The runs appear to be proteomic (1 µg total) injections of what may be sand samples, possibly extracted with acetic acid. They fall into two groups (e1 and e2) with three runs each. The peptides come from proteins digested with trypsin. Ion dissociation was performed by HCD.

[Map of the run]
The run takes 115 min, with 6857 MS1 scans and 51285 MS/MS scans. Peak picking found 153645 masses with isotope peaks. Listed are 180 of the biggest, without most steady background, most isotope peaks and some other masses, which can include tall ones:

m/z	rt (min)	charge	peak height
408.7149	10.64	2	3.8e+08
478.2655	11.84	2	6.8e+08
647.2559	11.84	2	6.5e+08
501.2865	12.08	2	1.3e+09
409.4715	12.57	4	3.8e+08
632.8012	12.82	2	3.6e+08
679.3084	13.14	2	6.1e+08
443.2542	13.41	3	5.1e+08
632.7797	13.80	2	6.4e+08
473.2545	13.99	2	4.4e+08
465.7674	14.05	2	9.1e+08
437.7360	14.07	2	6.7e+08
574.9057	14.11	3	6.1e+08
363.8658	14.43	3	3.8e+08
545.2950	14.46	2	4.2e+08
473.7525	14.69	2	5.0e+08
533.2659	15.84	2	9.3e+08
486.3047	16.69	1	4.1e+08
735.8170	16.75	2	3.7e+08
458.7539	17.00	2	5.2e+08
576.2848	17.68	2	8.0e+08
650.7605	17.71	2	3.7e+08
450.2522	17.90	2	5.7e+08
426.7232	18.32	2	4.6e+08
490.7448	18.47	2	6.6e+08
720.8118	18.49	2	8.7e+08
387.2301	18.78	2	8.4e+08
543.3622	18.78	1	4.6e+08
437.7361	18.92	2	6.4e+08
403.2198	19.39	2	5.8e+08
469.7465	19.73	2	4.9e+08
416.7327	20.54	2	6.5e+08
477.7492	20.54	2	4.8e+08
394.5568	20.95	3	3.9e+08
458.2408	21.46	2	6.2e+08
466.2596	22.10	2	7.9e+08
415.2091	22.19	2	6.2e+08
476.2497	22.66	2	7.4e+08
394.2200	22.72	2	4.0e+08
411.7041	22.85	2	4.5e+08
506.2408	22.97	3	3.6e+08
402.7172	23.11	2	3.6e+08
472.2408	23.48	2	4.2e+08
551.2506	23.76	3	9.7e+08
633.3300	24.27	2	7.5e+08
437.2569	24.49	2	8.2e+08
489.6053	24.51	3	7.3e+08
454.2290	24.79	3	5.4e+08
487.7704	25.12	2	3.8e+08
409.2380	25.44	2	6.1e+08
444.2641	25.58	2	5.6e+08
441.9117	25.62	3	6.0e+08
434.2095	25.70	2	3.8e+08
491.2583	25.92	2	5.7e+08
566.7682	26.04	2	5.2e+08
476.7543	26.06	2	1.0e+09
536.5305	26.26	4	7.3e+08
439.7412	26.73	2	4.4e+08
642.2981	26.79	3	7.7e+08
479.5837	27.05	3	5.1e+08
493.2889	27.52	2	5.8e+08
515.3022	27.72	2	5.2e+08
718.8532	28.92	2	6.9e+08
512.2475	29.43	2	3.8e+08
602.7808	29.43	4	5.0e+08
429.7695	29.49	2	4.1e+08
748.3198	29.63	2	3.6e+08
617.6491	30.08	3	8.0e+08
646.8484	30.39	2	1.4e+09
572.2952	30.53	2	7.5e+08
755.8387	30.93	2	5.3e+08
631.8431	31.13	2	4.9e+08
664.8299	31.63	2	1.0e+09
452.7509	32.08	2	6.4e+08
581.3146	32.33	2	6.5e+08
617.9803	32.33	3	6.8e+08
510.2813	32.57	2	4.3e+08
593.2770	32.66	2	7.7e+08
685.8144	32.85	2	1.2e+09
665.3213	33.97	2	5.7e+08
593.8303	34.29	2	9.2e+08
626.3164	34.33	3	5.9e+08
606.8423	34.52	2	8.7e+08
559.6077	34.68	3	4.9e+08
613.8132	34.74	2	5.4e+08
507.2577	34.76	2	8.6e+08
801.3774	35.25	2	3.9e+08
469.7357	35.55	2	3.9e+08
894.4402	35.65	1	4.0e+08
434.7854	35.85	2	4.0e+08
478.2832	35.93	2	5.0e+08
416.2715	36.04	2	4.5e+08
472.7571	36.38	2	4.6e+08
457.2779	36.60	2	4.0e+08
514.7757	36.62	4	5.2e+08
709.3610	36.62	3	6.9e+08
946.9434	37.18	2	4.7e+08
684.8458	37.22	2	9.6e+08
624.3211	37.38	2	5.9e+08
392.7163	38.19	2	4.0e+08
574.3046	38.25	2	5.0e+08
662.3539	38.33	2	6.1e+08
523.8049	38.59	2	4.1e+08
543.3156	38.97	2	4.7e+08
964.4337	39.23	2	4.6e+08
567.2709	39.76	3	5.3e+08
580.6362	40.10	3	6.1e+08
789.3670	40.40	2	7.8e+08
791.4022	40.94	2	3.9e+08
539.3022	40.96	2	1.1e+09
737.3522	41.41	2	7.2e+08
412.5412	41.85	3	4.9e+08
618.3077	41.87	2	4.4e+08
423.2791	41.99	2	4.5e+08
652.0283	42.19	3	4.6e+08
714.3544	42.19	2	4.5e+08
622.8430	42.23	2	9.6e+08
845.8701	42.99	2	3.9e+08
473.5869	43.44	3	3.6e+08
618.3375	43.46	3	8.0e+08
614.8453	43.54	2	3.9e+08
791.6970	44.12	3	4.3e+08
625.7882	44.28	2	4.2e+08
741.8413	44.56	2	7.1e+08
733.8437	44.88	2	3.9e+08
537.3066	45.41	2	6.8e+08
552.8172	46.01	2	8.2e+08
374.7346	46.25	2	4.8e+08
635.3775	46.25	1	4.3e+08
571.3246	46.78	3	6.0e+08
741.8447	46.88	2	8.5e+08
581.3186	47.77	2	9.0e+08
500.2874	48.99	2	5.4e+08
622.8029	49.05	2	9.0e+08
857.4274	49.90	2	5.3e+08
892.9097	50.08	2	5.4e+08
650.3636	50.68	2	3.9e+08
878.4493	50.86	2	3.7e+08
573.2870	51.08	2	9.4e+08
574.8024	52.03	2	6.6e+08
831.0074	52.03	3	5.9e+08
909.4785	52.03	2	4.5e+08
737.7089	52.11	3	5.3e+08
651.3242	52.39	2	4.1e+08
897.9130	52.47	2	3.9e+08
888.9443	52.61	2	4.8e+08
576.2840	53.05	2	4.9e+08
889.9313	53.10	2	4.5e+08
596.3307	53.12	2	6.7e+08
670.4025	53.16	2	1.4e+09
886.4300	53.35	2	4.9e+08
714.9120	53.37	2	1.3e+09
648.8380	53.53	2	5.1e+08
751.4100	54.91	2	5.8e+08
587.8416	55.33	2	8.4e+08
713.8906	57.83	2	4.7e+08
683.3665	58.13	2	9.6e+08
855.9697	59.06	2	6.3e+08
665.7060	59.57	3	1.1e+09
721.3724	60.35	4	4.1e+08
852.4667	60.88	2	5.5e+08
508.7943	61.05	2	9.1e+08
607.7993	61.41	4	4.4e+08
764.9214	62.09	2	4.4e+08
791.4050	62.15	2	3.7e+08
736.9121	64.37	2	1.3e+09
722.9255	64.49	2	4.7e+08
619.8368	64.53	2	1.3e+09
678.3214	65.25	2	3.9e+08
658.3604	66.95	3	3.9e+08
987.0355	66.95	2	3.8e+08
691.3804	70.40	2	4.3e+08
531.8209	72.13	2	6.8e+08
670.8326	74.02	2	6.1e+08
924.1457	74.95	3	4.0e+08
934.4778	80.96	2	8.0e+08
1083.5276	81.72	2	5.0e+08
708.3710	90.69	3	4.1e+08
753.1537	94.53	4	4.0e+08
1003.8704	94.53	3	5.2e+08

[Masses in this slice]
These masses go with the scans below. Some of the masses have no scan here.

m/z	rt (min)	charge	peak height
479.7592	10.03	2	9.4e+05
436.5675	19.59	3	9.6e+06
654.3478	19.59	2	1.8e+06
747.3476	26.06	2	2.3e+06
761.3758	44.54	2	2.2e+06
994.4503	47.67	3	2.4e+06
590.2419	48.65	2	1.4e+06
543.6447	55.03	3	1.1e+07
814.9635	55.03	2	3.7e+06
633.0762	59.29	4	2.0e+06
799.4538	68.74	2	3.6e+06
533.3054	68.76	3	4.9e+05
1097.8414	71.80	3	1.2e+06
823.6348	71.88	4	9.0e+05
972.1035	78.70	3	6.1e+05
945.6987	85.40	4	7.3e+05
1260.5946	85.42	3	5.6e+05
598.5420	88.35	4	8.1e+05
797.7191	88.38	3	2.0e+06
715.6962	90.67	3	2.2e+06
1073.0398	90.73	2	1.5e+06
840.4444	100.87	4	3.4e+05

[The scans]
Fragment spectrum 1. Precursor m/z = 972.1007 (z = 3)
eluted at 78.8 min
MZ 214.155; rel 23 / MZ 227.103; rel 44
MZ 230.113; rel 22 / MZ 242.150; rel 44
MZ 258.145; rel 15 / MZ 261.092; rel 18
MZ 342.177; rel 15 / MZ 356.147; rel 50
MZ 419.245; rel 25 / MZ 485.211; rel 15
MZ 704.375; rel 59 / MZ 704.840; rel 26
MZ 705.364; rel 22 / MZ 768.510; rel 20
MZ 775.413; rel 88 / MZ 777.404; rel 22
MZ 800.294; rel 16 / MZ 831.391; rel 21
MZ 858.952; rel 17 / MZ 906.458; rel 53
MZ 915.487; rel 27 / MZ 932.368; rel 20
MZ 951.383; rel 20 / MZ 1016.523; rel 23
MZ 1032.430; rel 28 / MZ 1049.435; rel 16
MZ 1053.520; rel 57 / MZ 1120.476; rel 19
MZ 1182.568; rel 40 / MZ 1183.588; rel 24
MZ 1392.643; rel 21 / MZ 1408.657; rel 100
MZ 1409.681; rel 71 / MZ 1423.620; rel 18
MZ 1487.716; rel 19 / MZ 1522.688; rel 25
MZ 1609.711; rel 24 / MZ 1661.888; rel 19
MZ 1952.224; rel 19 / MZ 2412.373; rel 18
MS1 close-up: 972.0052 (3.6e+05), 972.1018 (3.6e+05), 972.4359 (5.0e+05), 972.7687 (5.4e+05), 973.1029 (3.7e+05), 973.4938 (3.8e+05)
Candidates:
#1 QLMEC[Carbamidomethyl]SSNVANASNPEEFMAGLDMLR | 90%
Explained peaks:
214.155 a2+
227.103 PE internal
242.150 b2+
261.092 ME internal
356.147 PEE internal
419.245 y3+
485.211 b4-NH3+
704.375 y6+
704.840 y12++
775.413 y7+
906.458 y8+
932.368 b8-H2O+
1032.430 b9-NH3+
1049.435 b9+
1053.520 y9+
1120.476 b10+
1182.568 y10+
1408.657 y12+
1522.688 y13+
1609.711 y14+

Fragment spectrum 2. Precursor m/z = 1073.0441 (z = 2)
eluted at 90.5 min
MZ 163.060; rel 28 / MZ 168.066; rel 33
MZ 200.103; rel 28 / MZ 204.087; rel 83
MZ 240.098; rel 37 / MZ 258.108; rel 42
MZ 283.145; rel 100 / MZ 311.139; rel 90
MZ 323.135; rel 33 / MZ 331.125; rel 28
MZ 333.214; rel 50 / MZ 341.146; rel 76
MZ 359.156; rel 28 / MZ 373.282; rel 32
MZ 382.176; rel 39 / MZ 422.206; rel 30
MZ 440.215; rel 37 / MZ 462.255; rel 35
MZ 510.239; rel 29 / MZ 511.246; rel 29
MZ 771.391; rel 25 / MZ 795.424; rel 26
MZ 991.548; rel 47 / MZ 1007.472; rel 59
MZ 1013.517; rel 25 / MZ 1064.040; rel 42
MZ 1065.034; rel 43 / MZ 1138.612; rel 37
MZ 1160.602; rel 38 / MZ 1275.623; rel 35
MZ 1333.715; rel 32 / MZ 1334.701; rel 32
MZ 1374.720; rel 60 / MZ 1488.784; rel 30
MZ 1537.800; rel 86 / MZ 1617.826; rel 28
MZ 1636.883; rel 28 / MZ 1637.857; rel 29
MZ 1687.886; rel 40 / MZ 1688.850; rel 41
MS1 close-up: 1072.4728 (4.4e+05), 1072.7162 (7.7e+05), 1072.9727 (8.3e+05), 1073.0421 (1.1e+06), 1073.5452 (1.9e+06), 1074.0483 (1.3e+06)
Candidates:
#1 EQTVAELVDFPVSFVESVK and a sodium ion in place of a proton (+21.982 Da), position not fixed by the fragments | 90%
Explained peaks:
240.098 b2-H2O+
258.108 b2+
333.214 y3+
341.146 b3-H2O+
359.156 b3+
440.215 b4-H2O+
462.255 y4+
511.246 b5-H2O+
771.391 b7+
795.424 y7+
991.548 y9+
1007.472 b9+
1064.040 p-H2O++
1138.612 y10+
1275.623 y11+

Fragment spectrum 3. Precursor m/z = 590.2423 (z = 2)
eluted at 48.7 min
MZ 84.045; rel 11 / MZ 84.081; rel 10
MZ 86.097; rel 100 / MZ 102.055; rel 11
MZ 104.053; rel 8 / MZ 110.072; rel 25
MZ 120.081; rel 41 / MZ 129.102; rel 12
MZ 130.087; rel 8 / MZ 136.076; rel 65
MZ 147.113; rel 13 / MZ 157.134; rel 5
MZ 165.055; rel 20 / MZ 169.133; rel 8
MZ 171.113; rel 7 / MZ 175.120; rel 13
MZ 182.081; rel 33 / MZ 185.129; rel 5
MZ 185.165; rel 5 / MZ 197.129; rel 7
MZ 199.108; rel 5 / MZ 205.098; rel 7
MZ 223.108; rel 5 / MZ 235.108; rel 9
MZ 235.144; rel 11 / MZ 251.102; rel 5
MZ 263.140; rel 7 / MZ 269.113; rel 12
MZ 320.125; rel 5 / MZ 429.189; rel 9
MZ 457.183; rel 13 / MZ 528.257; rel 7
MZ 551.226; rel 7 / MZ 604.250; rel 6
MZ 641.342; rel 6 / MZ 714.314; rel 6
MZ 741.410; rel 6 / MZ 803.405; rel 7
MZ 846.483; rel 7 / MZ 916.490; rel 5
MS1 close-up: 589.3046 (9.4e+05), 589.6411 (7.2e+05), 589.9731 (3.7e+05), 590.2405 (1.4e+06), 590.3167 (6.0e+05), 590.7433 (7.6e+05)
Candidates:
#1 DFGHFYGSSY | 99%
Explained peaks:
110.072 H immonium
120.081 F immonium
136.076 Y immonium
182.081 y1+
235.108 a2+
251.102 y2-H2O+
269.113 y2+
320.125 b3+
429.189 a4+
457.183 b4+
604.250 b5+

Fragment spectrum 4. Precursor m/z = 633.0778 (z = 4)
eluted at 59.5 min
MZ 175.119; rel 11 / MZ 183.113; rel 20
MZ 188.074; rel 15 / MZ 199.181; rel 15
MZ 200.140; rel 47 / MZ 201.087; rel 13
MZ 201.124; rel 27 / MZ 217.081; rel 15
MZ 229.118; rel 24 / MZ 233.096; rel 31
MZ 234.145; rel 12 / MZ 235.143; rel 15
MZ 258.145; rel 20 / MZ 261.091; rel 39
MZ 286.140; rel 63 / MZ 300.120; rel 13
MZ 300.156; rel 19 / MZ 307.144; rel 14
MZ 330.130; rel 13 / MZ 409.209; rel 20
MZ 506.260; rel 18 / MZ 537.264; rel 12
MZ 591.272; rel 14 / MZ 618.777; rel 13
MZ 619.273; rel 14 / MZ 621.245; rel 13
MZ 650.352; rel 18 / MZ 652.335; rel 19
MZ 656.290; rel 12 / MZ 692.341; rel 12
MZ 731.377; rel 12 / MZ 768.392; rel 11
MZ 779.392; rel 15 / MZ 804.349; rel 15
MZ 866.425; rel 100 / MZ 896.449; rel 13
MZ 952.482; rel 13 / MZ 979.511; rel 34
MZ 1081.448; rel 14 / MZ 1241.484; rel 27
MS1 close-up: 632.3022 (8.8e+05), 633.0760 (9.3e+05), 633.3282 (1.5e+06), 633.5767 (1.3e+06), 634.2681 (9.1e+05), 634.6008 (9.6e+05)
Candidates:
#1 NIPSDVINVHLQEKPDWYFSK | 60%
Explained peaks:
200.140 a2+
234.145 y2+
952.482 y15++

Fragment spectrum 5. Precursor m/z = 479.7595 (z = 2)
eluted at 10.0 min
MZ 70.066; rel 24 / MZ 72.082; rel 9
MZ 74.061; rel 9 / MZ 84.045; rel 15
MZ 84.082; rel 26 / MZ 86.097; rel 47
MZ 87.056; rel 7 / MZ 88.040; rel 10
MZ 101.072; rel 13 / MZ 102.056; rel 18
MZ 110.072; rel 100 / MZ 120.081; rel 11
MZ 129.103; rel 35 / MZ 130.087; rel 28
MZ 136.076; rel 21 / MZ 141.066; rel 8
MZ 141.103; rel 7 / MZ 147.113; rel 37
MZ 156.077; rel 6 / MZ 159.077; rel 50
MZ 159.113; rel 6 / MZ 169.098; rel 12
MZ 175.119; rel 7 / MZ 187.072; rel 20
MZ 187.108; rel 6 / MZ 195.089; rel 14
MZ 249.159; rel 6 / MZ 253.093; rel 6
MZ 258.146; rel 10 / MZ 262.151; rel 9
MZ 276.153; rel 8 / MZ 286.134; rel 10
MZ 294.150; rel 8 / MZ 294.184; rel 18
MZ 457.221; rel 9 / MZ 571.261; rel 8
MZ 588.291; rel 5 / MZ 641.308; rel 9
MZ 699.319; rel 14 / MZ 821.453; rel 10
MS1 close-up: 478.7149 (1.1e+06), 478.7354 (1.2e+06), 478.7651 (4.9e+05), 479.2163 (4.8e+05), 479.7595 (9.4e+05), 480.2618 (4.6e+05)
Candidates:
#1 HGVYNQIK | 99%
Explained peaks:
72.082 V immonium
84.045 Q-NH3 immonium
84.082 K-NH3 immonium
86.097 L/I immonium
87.056 N immonium
101.072 Q immonium
110.072 H immonium
129.103 y1-H2O+
130.087 y1-NH3+
136.076 Y immonium
147.113 y1+
195.089 b2+
286.134 b5++
457.221 b4+
571.261 b5+
699.319 b6+
821.453 y7+

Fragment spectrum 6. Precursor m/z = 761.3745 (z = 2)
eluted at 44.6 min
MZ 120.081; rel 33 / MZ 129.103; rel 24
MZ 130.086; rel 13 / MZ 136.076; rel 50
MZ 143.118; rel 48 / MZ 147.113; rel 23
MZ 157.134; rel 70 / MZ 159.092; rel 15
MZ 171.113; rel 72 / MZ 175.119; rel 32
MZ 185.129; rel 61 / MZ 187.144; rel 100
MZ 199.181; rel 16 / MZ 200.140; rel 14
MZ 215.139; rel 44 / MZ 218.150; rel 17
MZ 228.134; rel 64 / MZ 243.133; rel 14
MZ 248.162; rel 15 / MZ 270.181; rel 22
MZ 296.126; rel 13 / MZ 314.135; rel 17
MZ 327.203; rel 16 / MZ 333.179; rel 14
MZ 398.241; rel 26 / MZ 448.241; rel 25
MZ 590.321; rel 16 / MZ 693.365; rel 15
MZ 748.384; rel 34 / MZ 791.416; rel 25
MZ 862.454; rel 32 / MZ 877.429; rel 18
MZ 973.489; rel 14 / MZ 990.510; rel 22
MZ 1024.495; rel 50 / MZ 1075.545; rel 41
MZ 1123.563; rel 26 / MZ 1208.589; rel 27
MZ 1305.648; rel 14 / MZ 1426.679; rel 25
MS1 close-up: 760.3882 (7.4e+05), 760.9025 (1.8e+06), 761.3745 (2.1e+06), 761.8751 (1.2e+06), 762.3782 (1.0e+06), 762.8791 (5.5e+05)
Candidates:
#1 ALESMQATLEAETK | 90%
Explained peaks:
129.103 y1-H2O+
130.086 y1-NH3+
147.113 y1+
157.134 a2+
185.129 b2+
248.162 y2+
448.241 y4+
791.416 y7+
862.454 y8+
973.489 y9-NH3+
990.510 y9+
1208.589 y11+
Likely also present: AVVQVFEGTSGIDAK (2+), giving b2+ 171.113, y2+ 218.150, b3+ 270.181, y3+ 333.179, b4+ 398.241, y8+ 748.384, y9+ 877.429, y10+ 1024.495, b11+ 1075.545, y11+ 1123.563

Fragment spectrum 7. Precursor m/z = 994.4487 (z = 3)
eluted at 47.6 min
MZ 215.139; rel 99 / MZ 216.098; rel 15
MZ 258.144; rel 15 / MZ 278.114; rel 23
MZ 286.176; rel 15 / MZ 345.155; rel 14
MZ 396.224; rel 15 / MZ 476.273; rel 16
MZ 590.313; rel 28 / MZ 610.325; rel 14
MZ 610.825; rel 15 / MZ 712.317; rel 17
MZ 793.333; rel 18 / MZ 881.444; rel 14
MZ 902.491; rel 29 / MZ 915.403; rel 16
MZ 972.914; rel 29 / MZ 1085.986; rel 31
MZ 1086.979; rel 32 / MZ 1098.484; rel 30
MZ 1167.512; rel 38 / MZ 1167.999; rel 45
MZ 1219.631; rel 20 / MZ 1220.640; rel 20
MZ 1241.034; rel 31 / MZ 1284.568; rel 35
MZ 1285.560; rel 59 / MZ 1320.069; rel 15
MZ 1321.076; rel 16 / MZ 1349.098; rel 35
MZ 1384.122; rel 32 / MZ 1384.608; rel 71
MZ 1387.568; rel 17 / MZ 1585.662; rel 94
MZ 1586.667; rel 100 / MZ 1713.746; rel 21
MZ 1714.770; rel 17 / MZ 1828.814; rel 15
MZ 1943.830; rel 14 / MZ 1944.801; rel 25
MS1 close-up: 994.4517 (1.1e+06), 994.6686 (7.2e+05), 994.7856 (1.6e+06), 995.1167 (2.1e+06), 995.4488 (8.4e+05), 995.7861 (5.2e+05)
Candidates:
#1 TLAGASFYNIDDKPTC[Carbamidomethyl]EGC[Carbamidomethyl]YQNSLEK | 99%
Explained peaks:
215.139 b2+
216.098 GAS internal
258.144 y2-H2O+
278.114 YN internal
286.176 b3+
396.224 b5-H2O+
476.273 y4+
590.313 y5+
793.333 y13++
881.444 y7+
1085.986 y18++
1098.484 y9+
1167.512 y19++
1241.034 y20++
1284.568 y21++
1320.069 y22++
1384.122 y24++
1387.568 y11+
1585.662 y13+
1586.667 y13+ isotope
1713.746 y14+
1828.814 y15+
1943.830 y16+

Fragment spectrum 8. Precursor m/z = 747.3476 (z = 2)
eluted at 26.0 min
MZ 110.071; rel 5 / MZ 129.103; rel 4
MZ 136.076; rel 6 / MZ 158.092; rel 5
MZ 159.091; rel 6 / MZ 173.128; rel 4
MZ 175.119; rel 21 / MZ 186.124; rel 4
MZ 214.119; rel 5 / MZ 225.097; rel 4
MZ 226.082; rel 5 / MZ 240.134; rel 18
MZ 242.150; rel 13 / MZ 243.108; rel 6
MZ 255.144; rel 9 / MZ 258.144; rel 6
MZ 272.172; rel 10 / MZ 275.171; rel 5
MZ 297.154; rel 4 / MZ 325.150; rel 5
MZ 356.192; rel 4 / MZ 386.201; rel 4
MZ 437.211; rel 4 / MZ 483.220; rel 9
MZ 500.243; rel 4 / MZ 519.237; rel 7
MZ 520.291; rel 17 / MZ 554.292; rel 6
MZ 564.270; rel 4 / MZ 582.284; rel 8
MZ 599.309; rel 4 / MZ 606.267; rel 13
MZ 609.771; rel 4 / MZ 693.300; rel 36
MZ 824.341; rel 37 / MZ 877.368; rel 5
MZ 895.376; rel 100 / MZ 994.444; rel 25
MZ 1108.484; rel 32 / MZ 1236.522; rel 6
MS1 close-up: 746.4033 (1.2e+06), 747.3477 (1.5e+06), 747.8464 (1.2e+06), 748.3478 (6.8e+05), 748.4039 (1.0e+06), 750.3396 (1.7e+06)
Candidates:
#1 GSLQNVAMSSSC[Carbamidomethyl]PR | 99%
Explained peaks:
158.092 y1-NH3+
175.119 y1+
186.124 NV-CO internal
214.119 NV internal
240.134 b3-H2O+
242.150 LQ internal
243.108 QN internal
255.144 y2-NH3+
258.144 b3+
272.172 y2+
356.192 LQN internal
386.201 b4+
483.220 b5-NH3+
500.243 b5+
519.237 y4+
582.284 b6-NH3+
599.309 b6+
606.267 y5+
609.771 y11-H2O++
693.300 y6+
824.341 y7+
877.368 y8-H2O+
895.376 y8+
994.444 y9+
1108.484 y10+

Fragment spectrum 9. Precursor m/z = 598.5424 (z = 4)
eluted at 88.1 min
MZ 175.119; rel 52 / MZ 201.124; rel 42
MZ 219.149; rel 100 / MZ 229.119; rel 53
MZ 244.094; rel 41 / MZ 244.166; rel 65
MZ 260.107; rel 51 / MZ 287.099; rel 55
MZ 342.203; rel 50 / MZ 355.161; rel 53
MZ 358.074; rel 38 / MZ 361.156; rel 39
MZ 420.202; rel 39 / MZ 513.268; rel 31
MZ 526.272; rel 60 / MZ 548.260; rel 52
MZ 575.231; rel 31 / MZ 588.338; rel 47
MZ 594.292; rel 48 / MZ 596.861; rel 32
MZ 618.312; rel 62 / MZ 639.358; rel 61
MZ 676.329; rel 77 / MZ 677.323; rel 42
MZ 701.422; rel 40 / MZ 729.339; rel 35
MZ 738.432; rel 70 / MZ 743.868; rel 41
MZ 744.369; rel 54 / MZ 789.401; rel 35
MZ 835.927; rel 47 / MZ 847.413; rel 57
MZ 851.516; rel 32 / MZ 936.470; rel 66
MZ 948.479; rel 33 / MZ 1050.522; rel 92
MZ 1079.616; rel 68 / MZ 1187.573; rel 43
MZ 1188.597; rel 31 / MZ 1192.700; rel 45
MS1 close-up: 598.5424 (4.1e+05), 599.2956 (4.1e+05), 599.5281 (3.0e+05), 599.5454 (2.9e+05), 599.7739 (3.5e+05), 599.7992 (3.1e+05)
Candidates:
#1 VC[Carbamidomethyl]TMTQALADIHNFIQQMNR | 99%
Explained peaks:
175.119 y1+
260.107 b2+
361.156 b3+
420.202 y3+
548.260 y4+
575.231 b5-H2O+
594.292 y9++
676.329 y5+
743.868 y12++
744.369 y12++ isotope
789.401 y6+
835.927 y14++
936.470 y7+
1050.522 y8+
1187.573 y9+

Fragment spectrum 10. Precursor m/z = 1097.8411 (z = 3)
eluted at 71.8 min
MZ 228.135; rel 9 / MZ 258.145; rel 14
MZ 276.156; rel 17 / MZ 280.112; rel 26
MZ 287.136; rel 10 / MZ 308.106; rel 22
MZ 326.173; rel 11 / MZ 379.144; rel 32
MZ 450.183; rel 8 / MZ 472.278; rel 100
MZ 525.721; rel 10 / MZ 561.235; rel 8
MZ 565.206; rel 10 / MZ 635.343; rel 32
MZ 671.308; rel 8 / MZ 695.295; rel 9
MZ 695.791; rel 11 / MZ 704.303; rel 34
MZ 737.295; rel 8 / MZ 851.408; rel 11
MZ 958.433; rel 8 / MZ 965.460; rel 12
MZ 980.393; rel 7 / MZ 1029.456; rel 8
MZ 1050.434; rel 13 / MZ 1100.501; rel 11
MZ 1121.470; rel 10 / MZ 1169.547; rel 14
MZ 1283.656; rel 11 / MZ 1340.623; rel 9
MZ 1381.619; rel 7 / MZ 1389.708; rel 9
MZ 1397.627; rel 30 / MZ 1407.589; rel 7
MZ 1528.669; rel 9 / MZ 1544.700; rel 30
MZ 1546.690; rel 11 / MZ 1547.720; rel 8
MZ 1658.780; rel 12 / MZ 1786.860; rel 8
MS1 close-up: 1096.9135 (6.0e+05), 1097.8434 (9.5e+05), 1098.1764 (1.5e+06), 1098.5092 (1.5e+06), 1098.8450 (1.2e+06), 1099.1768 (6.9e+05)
Candidates:
#1 C[Carbamidomethyl]FAADTANQAATNAVQIFGGNGFNSEYPVEK | 99%
Explained peaks:
228.135 VQ internal
258.145 y2-H2O+
276.156 y2+
280.112 a2+
287.136 TAN internal
308.106 b2+
326.173 PVE internal
379.144 b3+
450.183 b4+
472.278 y4+
565.206 b5+
635.343 y5+
737.295 b7+
851.408 y7+
965.460 y8+
1050.434 b10+
1121.470 b11+
1169.547 y10+
1340.623 y12+
1397.627 y13+
1407.589 b14+
1544.700 y14+

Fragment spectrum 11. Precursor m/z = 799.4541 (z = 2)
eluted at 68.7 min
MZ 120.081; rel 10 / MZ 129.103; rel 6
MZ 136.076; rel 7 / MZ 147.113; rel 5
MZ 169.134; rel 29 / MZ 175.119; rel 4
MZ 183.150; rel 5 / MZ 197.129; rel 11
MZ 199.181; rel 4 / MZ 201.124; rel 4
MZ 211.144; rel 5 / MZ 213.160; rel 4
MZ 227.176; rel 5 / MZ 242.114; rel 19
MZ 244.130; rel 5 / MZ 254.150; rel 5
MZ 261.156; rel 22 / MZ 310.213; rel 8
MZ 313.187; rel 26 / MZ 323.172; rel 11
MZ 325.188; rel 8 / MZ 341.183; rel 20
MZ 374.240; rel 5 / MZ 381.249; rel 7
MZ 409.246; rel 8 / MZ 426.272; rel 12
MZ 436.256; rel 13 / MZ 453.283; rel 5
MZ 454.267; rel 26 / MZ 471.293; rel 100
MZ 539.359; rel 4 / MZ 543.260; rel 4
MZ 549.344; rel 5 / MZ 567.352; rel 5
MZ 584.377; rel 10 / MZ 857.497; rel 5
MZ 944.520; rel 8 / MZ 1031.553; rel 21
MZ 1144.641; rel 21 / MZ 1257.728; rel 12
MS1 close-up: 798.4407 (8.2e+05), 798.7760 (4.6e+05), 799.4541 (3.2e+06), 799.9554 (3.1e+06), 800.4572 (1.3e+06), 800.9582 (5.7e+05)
Candidates:
#1 SGPVLLSSSWLPLNK | 99%
Explained peaks:
129.103 y1-H2O+
147.113 y1+
169.134 PV-CO internal
183.150 LP-CO internal
197.129 PV internal
199.181 LL-CO internal
201.124 LS internal
211.144 LP internal
213.160 VL internal
227.176 LL internal
242.114 b3+
244.130 y2-NH3+
254.150 GPV internal
261.156 y2+
310.213 PVL internal
313.187 a4+
323.172 b4-H2O+
325.188 PLN internal
341.183 b4+
374.240 y3+
426.272 a5+
436.256 b5-H2O+
453.283 y4-H2O+
454.267 b5+
471.293 y4+
539.359 a6+
549.344 b6-H2O+
567.352 b6+
584.377 y5+
857.497 y7+
944.520 y8+
1031.553 y9+
1144.641 y10+
1257.728 y11+

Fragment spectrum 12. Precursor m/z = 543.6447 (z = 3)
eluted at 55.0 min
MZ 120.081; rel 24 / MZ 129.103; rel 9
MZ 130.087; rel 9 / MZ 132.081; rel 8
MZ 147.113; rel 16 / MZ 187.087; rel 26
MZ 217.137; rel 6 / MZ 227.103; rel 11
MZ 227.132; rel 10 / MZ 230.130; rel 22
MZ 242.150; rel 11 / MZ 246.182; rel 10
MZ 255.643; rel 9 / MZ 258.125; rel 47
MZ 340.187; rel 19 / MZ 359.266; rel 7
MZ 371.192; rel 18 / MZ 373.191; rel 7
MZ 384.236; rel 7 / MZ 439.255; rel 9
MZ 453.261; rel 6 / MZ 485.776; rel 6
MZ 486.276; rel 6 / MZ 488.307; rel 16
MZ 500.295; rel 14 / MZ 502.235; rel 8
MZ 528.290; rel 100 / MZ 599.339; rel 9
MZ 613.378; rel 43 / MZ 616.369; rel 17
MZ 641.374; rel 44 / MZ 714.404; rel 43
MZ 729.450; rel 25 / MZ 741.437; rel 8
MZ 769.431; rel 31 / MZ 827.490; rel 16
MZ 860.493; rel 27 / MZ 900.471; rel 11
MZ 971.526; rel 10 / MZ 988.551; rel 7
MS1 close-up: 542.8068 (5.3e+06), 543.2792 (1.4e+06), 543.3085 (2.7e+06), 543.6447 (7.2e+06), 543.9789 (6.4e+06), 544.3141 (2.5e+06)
Candidates:
#1 RVQSGIQMLQEIVK | 99%
Explained peaks:
129.103 y1-H2O+
130.087 y1-NH3+
147.113 y1+
227.132 b4-H2O++
242.150 IQ internal
246.182 y2+
255.643 b5-H2O++
359.266 y3+
371.192 LQE internal
373.191 IQM internal
384.236 b3+
453.261 b4-H2O+
485.776 y8-H2O++
486.276 IQML internal
488.307 y4+
500.295 a5+
502.235 MLQE internal
528.290 b5+
599.339 y5-NH3+
613.378 a6+
616.369 y5+
641.374 b6+
729.450 y6+
741.437 a7+
769.431 b7+
860.493 y7+
900.471 b8+
971.526 y8-NH3+
988.551 y8+

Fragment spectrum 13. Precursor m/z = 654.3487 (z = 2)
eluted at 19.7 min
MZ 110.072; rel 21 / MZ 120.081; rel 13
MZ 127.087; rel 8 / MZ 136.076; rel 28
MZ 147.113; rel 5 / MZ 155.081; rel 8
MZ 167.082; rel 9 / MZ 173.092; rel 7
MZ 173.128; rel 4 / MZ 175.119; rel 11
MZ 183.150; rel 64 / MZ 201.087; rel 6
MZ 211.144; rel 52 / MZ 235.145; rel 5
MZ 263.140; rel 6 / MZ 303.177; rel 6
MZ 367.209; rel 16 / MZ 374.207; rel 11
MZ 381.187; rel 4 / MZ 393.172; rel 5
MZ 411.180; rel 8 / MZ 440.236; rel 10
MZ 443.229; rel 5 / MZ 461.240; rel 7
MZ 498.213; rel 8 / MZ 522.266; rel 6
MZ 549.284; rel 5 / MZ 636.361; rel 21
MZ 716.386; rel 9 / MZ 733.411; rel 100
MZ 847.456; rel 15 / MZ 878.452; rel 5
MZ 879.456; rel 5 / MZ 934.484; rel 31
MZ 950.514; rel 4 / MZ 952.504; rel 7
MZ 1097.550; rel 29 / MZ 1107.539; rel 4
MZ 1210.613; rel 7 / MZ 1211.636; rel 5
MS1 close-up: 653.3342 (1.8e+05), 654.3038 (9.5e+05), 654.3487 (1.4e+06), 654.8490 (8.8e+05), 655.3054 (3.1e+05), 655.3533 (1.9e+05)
Candidates:
#1 PLYSNPPVHGAR | 99%
Explained peaks:
110.072 H immonium
136.076 Y immonium
175.119 y1+
183.150 a2+
211.144 b2+
303.177 y3+
367.209 y7++
374.207 b3+
440.236 y4+
443.229 b4-H2O+
461.240 b4+
549.284 y10++
636.361 y6+
716.386 y7-NH3+
733.411 y7+
847.456 y8+
934.484 y9+
1097.550 y10+

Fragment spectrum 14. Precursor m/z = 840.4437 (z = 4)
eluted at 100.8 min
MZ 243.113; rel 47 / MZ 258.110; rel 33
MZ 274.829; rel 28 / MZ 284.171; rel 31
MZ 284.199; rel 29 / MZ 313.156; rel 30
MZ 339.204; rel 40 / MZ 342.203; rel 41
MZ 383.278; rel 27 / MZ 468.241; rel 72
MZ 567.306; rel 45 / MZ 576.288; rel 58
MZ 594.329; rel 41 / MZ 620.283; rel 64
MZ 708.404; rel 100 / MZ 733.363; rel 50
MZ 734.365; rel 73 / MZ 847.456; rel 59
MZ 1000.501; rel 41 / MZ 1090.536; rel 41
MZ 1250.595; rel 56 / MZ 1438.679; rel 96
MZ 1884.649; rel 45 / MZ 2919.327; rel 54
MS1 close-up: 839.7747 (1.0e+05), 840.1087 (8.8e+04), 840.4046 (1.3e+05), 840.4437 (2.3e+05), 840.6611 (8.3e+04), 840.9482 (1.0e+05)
Candidates:
#1 DLLATLNQVEIGVLINNVGMSYEYPDVLHK picked at isotope +1 | 55%
Explained peaks:
284.171 y2+
342.203 b3+
594.329 y5-NH3+
708.404 y6+
1000.501 y8+
1250.595 y10+
1438.679 y12+

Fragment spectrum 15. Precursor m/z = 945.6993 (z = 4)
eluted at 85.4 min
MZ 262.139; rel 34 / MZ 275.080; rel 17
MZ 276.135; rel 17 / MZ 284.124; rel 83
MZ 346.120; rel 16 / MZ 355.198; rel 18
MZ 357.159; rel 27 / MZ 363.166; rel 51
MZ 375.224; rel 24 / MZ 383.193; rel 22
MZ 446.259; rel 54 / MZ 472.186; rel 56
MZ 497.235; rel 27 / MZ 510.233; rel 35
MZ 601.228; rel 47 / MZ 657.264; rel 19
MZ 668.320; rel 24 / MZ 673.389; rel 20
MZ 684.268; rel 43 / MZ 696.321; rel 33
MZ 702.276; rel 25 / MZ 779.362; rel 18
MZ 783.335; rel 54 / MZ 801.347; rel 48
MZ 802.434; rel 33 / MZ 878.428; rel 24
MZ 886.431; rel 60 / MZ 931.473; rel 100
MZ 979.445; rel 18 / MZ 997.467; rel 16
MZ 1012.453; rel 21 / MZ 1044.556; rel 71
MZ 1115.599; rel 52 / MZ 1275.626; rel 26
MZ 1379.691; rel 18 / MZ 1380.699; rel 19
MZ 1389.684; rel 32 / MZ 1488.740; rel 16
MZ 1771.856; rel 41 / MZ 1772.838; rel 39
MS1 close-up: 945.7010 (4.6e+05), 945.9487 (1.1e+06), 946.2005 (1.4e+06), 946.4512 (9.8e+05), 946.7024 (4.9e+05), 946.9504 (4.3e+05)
Candidates:
#1 SFQFWSTQPVPQMDETVPADVNC[Carbamidomethyl]AIEENIALDK | 99%
Explained peaks:
262.139 y2+
275.080 NC[Carbamidomethyl] internal
276.135 FQ internal
284.124 PAD internal
346.120 NC[Carbamidomethyl]A internal
357.159 PQM internal
363.166 b3+
375.224 y3+
383.193 VPAD internal
446.259 y4+
472.186 PQMD internal
497.235 PADVN internal
510.233 b4+
601.228 PQMDE internal
657.264 PADVNC[Carbamidomethyl] internal
668.320 a5+
673.389 y6+
696.321 b5+
702.276 PQMDET internal
802.434 y7+
886.431 y16++
931.473 y8+
1012.453 b8+
1044.556 y9+
1115.599 y10+
1275.626 y11+
1389.684 y12+
1488.740 y13+
1771.856 y16+

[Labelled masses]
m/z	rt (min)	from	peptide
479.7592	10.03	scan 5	HGVYNQIK
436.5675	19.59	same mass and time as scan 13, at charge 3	PLYSNPPVHGAR
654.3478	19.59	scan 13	PLYSNPPVHGAR
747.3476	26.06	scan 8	GSLQNVAMSSSC[Carbamidomethyl]PR
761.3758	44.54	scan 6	ALESMQATLEAETK
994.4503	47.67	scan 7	TLAGASFYNIDDKPTC[Carbamidomethyl]EGC[Carbamidomethyl]YQNSLEK
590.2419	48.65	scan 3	DFGHFYGSSY
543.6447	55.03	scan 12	RVQSGIQMLQEIVK
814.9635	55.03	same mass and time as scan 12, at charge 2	RVQSGIQMLQEIVK
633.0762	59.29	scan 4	NIPSDVINVHLQEKPDWYFSK (uncertain)
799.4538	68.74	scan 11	SGPVLLSSSWLPLNK
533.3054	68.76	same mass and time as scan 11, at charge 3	SGPVLLSSSWLPLNK
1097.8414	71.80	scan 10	C[Carbamidomethyl]FAADTANQAATNAVQIFGGNGFNSEYPVEK
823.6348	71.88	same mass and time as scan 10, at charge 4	C[Carbamidomethyl]FAADTANQAATNAVQIFGGNGFNSEYPVEK
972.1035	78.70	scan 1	QLMEC[Carbamidomethyl]SSNVANASNPEEFMAGLDMLR
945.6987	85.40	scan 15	SFQFWSTQPVPQMDETVPADVNC[Carbamidomethyl]AIEENIALDK
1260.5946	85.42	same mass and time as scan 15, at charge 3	SFQFWSTQPVPQMDETVPADVNC[Carbamidomethyl]AIEENIALDK
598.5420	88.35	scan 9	VC[Carbamidomethyl]TMTQALADIHNFIQQMNR
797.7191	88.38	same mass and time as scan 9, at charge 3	VC[Carbamidomethyl]TMTQALADIHNFIQQMNR
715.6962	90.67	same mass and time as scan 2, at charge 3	EQTVAELVDFPVSFVESVK plus a sodium ion in place of a proton (+21.982 Da), site not determined
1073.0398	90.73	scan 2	EQTVAELVDFPVSFVESVK and a sodium ion in place of a proton (+21.982 Da), position not fixed by the fragments
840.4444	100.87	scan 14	DLLATLNQVEIGVLINNVGMSYEYPDVLHK picked at isotope +1 (uncertain)